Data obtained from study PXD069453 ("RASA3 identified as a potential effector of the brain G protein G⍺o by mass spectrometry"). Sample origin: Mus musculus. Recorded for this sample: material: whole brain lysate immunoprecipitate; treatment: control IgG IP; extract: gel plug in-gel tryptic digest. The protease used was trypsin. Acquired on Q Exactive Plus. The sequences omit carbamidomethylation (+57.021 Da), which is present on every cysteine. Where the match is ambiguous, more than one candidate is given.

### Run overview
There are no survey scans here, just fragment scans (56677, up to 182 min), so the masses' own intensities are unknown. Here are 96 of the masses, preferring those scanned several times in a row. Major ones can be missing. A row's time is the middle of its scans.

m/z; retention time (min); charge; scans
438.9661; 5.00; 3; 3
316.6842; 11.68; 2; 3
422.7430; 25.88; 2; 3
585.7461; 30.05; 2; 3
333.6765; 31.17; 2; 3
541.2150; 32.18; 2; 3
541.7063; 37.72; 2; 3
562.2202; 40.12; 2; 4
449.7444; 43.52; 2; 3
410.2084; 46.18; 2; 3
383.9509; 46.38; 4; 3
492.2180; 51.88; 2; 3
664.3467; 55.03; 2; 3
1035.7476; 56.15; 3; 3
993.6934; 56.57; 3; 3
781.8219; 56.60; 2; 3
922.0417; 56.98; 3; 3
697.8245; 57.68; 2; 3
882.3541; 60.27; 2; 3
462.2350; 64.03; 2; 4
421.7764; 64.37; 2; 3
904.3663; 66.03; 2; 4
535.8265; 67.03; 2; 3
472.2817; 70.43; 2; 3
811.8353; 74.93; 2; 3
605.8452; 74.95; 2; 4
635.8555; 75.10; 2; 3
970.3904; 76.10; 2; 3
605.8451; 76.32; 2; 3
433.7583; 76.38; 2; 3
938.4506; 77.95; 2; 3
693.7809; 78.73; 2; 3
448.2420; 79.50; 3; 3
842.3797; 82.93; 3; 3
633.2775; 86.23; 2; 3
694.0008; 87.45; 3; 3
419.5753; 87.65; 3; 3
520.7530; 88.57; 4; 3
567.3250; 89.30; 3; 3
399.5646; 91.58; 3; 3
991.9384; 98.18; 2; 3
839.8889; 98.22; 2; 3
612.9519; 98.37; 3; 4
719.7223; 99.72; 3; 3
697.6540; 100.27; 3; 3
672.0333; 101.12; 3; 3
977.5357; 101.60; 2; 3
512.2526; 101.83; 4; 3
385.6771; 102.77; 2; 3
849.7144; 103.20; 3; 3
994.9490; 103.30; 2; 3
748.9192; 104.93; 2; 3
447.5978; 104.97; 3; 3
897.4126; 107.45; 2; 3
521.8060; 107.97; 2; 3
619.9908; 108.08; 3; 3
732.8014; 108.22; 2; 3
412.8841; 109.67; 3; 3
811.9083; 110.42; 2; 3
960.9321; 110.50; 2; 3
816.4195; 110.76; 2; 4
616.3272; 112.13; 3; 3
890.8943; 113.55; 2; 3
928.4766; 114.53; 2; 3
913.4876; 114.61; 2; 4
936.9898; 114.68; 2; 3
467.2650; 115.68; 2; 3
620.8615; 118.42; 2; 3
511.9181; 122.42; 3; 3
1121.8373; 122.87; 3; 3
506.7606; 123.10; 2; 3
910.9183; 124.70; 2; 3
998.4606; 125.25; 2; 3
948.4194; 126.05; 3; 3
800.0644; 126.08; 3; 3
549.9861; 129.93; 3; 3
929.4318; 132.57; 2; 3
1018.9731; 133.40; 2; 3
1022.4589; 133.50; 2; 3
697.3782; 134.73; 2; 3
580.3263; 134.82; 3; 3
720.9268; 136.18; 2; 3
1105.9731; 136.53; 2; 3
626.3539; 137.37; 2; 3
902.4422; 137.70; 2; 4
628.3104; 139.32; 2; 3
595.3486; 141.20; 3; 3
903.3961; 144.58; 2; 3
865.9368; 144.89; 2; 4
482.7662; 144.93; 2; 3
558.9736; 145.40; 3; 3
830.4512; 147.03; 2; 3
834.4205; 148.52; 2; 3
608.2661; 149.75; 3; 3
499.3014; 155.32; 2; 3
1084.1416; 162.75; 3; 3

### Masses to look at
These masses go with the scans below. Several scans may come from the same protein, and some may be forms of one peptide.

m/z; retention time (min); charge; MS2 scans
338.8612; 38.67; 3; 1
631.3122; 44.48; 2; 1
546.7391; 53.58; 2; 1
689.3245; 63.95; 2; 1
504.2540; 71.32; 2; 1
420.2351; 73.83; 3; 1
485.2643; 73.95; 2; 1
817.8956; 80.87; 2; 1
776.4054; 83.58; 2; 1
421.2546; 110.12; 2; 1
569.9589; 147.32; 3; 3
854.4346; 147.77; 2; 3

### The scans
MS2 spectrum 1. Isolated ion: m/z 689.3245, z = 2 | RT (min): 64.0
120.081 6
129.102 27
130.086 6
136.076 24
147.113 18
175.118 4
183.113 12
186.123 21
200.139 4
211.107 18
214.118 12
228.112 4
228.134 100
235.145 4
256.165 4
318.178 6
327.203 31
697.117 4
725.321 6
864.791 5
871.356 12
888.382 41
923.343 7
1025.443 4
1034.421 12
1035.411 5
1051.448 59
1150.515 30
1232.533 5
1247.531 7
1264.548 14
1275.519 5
Putative peptide: INVYYNEAAGNK and a sodium ion in place of a proton (+21.982 Da), position not fixed by the fragments (prob. 0.90)
Fragment ions: y1-H2O at 129.102, y1-NH3 at 130.086, Imm-Y at 136.076, y1 at 147.113, internal NV-CO at 186.123, a2 at 200.139, b2-NH3 at 211.107, internal NV at 214.118, b2 at 228.134, y3 at 318.178, b3 at 327.203, y7 at 725.321, y8-NH3 at 871.356, y8 at 888.382, y9-NH3 at 1034.421, y9 at 1051.448, y10 at 1150.515, y11-NH3 at 1247.531, y11 at 1264.548

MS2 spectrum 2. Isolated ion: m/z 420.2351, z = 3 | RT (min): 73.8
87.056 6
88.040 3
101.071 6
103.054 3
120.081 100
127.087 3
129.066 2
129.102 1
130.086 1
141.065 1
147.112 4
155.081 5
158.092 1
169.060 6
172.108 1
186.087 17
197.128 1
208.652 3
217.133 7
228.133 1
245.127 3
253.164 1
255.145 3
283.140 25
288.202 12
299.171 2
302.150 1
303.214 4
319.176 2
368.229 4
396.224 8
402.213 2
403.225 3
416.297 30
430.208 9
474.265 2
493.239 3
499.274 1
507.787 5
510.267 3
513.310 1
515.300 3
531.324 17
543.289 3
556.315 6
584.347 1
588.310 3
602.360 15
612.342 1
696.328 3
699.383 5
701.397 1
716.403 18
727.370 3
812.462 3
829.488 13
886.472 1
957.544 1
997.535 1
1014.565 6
Putative peptide: FPGQLNADLRK (prob. 0.99)
Fragment ions: Imm-N at 87.056, Imm-D at 88.040, Imm-Q at 101.071, Imm-F at 120.081, internal PG-CO at 127.087, y1-H2O at 129.102, y1-NH3 at 130.086, y1 at 147.112, internal PG at 155.081, internal GQ-CO at 158.092, internal GQ at 186.087, y3(2+) at 208.652, a2 at 217.133, internal LN at 228.133, b2 at 245.127, internal PGQ at 283.140, internal GQL at 299.171, b3 at 302.150, y2 at 303.214, internal PGQL at 396.224, a4 at 402.213, y3 at 416.297, b4 at 430.208, y9-NH3(2+) at 499.274, y9(2+) at 507.787, internal PGQLN at 510.267, y4-H2O at 513.310, a5 at 515.300, y4 at 531.324, b5 at 543.289, y10(2+) at 556.315, y5-H2O at 584.347, y5 at 602.360, y6-NH3 at 699.383, y6 at 716.403, y7-NH3 at 812.462, y7 at 829.488, y8 at 957.544, y9-NH3 at 997.535, y9 at 1014.565

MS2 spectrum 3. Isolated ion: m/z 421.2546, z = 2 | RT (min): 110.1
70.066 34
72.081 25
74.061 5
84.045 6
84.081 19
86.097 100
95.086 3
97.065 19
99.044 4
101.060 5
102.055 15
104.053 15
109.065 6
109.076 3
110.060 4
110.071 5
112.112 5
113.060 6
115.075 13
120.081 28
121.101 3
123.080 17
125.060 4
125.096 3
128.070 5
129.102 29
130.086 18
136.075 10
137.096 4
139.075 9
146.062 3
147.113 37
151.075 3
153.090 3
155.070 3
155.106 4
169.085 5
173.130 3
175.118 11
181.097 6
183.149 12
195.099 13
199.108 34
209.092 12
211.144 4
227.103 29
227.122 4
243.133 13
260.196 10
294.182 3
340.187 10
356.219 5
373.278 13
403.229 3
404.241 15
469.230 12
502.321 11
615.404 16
Putative peptide: [+26.0157]-EALELLK (prob. 0.85); something else (prob. 0.15)
Fragment ions: Imm-E-H2O at 84.045, Imm-K-NH3 at 84.081, Imm-L/I at 86.097, Imm-E at 102.055, a1 at 128.070, y1-H2O at 129.102, y1-NH3 at 130.086, y1 at 147.113, a2 at 199.108, b2-H2O at 209.092, b2 at 227.103, internal LE at 243.133, y2 at 260.196, b3 at 340.187, internal LEL at 356.219, y3 at 373.278, b4 at 469.230, y4 at 502.321, y5 at 615.404

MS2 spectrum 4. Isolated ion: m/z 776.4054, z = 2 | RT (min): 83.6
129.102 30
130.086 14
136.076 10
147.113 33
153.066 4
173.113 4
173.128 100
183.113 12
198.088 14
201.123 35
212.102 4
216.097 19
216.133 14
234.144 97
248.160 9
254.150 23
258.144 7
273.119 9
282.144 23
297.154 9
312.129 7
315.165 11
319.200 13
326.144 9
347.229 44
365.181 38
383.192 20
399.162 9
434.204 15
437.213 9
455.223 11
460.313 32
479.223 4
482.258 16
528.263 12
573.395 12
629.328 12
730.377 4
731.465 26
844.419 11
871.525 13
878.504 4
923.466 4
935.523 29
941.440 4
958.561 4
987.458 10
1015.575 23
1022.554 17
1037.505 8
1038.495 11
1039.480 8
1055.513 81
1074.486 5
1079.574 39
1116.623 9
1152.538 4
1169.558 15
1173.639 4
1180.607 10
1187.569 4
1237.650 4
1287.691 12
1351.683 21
Putative peptide: SLGGGTGSGM[+15.9949]GTLLISK (prob. 0.99)
Fragment ions: y1-H2O at 129.102, y1-NH3 at 130.086, y1 at 147.113, a2 at 173.128, b2-H2O at 183.113, internal GGT-H2O at 198.088, b2 at 201.123, internal GGT at 216.097, y2-H2O at 216.133, y2 at 234.144, b3 at 258.144, internal GGGT at 273.119, b4-H2O at 297.154, b4 at 315.165, y3 at 347.229, b6-H2O at 455.223, y4 at 460.313, y5 at 573.395, y7 at 731.465, y9-CH4SO at 871.525, y8 at 878.504, y9 at 935.523, y10-CH4SO at 958.561, y11-CH4SO at 1015.575, y10 at 1022.554, b13-H2O at 1074.486, y11 at 1079.574, y12-CH4SO at 1116.623, y13-CH4SO at 1173.639, b14-H2O at 1187.569, y13 at 1237.650, y15-CH4SO at 1287.691, y15 at 1351.683

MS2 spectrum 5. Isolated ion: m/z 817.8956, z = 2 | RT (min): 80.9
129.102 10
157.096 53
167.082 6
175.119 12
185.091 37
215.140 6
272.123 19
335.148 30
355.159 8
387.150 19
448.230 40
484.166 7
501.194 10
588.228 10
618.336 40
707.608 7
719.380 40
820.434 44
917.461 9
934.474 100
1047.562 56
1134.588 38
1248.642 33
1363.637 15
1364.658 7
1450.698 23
Putative peptide: SPSDNSLNTTGIICR (prob. 0.99)
Fragment ions: a2 at 157.096, b2-H2O at 167.082, y1 at 175.119, b2 at 185.091, b3 at 272.123, y2 at 335.148, b4 at 387.150, y3 at 448.230, b5-NH3 at 484.166, b5 at 501.194, b6 at 588.228, y5 at 618.336, y6 at 719.380, y7 at 820.434, y8-NH3 at 917.461, y8 at 934.474, y9 at 1047.562, y10 at 1134.588, y11 at 1248.642, y12 at 1363.637, y13 at 1450.698

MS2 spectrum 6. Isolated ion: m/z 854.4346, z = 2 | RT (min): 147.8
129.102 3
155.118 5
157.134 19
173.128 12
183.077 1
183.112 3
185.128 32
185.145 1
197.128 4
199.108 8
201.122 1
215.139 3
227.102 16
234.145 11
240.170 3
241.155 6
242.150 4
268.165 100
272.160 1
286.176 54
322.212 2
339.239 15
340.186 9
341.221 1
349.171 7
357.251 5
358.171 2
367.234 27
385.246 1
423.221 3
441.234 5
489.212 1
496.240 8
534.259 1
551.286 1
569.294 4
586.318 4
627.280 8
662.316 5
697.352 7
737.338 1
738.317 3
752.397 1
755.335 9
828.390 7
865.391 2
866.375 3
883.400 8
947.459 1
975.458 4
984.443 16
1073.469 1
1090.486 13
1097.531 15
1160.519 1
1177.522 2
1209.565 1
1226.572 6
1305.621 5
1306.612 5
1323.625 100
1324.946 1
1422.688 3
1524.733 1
Putative peptide: ALTVPELTQQMFDSK (prob. 0.99)
Fragment ions: y1-H2O at 129.102, a2 at 157.134, internal TV-CO at 173.128, internal TV-H2O at 183.112, b2 at 185.128, internal VP at 197.128, internal PE-CO at 199.108, internal TV at 201.122, internal LT at 215.139, internal PE at 227.102, y2 at 234.145, b3-H2O at 268.165, b3 at 286.176, internal PEL at 340.186, y3 at 349.171, a4 at 357.251, internal TQQ at 358.171, b4-H2O at 367.234, b4 at 385.246, internal PELT at 441.234, internal TQQM at 489.212, y4 at 496.240, internal PELTQ at 569.294, y5 at 627.280, y11(2+) at 662.316, internal PELTQQ at 697.352, y6-NH3 at 738.317, y6 at 755.335, y7-H2O at 865.391, y7-NH3 at 866.375, y7 at 883.400, y8 at 984.443, y9 at 1097.531, y10 at 1226.572, y11-H2O at 1305.621, y11 at 1323.625, y12 at 1422.688

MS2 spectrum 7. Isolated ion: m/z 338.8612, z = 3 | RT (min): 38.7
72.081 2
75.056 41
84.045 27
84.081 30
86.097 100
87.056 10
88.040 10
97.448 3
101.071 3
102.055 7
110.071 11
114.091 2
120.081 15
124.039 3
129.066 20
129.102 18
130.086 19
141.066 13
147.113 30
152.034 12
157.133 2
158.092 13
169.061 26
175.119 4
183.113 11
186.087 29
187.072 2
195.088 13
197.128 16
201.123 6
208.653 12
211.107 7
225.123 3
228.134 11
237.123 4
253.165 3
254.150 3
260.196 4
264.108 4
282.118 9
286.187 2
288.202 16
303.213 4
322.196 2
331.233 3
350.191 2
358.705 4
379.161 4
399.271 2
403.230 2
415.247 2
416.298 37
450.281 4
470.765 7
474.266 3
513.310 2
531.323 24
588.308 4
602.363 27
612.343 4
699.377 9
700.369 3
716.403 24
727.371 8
Compared with scan 2, this peptide measures about 244.12 Da lighter. The peaks in common include that scan's y1, y2, y3, y3(2+), y4, y5 and y6. Shifted by that mass: scan 2's b4 to 186.087 (b2 here).
Putative peptide: GQLNADLRK (prob. 0.99)
Fragment ions: Imm-Q-NH3 at 84.045, Imm-K-NH3 at 84.081, Imm-L/I at 86.097, Imm-N at 87.056, Imm-D at 88.040, Imm-Q at 101.071, y1-H2O at 129.102, y1-NH3 at 130.086, y1 at 147.113, a2 at 158.092, b2-NH3 at 169.061, b2 at 186.087, internal AD at 187.072, y3(2+) at 208.653, internal LN at 228.134, y2-NH3 at 286.187, y2 at 303.213, y6-NH3(2+) at 350.191, y6(2+) at 358.705, y3-NH3 at 399.271, y7(2+) at 415.247, y3 at 416.298, y8-NH3(2+) at 470.765, y4-H2O at 513.310, y4 at 531.323, y5 at 602.363, y6-NH3 at 699.377, y6 at 716.403

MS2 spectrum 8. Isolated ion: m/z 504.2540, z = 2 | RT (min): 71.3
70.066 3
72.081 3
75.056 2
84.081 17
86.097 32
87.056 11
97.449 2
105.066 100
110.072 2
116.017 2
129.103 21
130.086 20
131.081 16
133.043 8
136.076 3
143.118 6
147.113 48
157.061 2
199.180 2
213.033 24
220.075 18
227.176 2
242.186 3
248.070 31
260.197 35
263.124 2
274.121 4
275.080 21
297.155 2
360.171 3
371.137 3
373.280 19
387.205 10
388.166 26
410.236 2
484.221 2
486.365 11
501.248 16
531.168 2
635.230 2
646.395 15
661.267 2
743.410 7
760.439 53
Putative peptide: SCNCLLLK (prob. 0.99)
Fragment ions: Imm-K-NH3 at 84.081, Imm-L/I at 86.097, Imm-N at 87.056, y1-H2O at 129.103, y1-NH3 at 130.086, Imm-C(cam) at 133.043, y1 at 147.113, internal LL-CO at 199.180, a2 at 220.075, internal LL at 227.176, y2-H2O at 242.186, b2 at 248.070, y2 at 260.197, internal CL at 274.121, internal CN at 275.080, y3 at 373.280, internal CLL at 387.205, internal NCL at 388.166, y4 at 486.365, internal NCLL at 501.248, b5 at 635.230, y5 at 646.395, y6-NH3 at 743.410, y6 at 760.439

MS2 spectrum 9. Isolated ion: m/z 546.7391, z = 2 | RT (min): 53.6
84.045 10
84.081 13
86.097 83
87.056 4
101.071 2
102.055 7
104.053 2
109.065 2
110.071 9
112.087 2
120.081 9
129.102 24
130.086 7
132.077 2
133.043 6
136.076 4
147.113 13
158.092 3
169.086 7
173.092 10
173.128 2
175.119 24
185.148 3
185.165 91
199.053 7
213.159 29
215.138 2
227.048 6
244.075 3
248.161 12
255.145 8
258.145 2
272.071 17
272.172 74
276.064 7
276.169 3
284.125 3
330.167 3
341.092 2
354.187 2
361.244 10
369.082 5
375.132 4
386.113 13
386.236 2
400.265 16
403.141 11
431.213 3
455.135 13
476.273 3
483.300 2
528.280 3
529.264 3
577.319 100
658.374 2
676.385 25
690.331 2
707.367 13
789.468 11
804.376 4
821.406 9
Putative peptide: unknown

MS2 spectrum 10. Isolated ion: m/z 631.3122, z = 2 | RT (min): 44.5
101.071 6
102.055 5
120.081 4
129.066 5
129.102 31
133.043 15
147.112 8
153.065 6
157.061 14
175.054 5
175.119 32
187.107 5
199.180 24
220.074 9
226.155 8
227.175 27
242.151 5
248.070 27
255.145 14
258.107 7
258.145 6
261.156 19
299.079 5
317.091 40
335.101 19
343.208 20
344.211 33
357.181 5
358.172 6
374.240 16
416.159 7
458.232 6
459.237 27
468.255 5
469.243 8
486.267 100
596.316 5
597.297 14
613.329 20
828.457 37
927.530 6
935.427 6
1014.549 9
Putative peptide: CSSVTLQPGANK (prob. 0.99)
Fragment ions: Imm-Q at 101.071, internal GA at 129.066, y1-H2O at 129.102, a1 at 133.043, y1 at 147.112, internal SV at 187.107, a2 at 220.074, internal LQ at 242.151, b2 at 248.070, y2 at 261.156, b3-H2O at 317.091, b3 at 335.101, b4-H2O at 416.159, y5-NH3 at 469.243, y5 at 486.267, y6-NH3 at 597.297, y8 at 828.457, y9 at 927.530, y10 at 1014.549

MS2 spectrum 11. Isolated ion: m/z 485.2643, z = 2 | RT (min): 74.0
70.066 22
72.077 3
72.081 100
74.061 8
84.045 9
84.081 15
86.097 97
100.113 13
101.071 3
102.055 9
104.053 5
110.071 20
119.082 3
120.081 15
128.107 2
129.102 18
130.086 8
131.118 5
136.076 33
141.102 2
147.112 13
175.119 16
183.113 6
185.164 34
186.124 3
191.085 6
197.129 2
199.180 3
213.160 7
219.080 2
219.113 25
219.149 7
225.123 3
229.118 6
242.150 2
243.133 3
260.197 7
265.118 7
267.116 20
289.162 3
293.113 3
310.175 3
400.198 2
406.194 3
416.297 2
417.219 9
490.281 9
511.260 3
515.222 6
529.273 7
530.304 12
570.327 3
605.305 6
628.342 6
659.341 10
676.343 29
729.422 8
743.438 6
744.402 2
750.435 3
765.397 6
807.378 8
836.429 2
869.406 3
Putative peptide: no reliable match

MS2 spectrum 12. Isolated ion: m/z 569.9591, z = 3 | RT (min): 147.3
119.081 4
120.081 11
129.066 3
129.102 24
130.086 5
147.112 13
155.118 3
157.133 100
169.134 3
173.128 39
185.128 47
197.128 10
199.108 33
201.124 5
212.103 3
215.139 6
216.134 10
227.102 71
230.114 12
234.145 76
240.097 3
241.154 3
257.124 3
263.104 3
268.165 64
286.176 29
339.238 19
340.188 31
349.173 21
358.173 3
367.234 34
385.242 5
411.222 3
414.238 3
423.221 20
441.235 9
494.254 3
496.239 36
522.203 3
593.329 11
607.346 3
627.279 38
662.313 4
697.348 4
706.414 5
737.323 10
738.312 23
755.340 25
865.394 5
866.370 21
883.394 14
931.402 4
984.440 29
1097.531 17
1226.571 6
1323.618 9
The same neutral mass as scan 6, at another charge and at about the same time. The peaks in common include scan 6's y5, y6, y7, y8, y9, y10, y11 and y11(2+).
Putative peptide: ALTVPELTQQMFDSK (prob. 0.99)
Fragment ions: Imm-F at 120.081, y1-H2O at 129.102, y1-NH3 at 130.086, y1 at 147.112, a2 at 157.133, internal VP-CO at 169.134, internal TV-CO at 173.128, b2 at 185.128, internal VP at 197.128, internal PE-CO at 199.108, internal TV at 201.124, internal TQ-H2O at 212.103, internal LT at 215.139, y2-H2O at 216.134, internal PE at 227.102, internal TQ at 230.114, y2 at 234.145, internal QQ at 257.124, internal FD at 263.104, b3-H2O at 268.165, b3 at 286.176, internal PEL at 340.188, y3 at 349.173, internal TQQ at 358.173, b4-H2O at 367.234, b4 at 385.242, internal PELT at 441.235, y4 at 496.239, internal QMFD at 522.203, b6-H2O at 593.329, y5 at 627.279, y11(2+) at 662.313, internal PELTQQ at 697.348, b7-H2O at 706.414, y6-H2O at 737.323, y6-NH3 at 738.312, y6 at 755.340, y7-H2O at 865.394, y7-NH3 at 866.370, y7 at 883.394, y8 at 984.440, y9 at 1097.531, y10 at 1226.571, y11 at 1323.618

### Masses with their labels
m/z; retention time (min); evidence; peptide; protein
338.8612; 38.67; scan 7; GQLNADLRK; Tubb2a (or a close relative)
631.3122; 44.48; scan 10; CSSVTLQPGANK; Trappc10
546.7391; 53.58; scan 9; not assigned; -
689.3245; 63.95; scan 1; INVYYNEAAGNK plus a sodium ion in place of a proton (+21.982 Da), site not determined; Tubb2a
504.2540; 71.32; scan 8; SCNCLLLK; Eno1
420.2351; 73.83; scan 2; FPGQLNADLRK; Tubb2a (or a close relative)
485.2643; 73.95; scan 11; not assigned; -
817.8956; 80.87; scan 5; SPSDNSLNTTGIICR; Trappc10
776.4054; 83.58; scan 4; SLGGGTGSGM[+15.9949]GTLLISK; Tubb2a (or a close relative)
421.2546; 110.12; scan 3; [+26.0157]-EALELLK; Eno1 (or a close relative)
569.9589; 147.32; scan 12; ALTVPELTQQMFDSK; Tubb2a (or a close relative)
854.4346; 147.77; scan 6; ALTVPELTQQMFDSK; Tubb2a (or a close relative)

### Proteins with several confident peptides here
- Scans 1, 2, 4, 6, 7 and 12: 5 peptides of Tubulin beta-2A chain (Tubb2a, Q7TMM9). These scans cover residues 47-58, 138-154, 242-252 and 283-297 of its 445 residues. 4 of the peptides could also come from a close relative.
- Scans 3 and 8: 2 peptides of Alpha-enolase (Eno1, P17182). These scans cover residues 222-228 and 336-343 of its 434 residues. 1 of the peptides could also come from a close relative.
- Scans 5 and 10: 2 peptides of Trafficking protein particle complex subunit 10 (Trappc10, Q3TLI0). These scans cover residues 682-696 and 728-739 of its 1258 residues.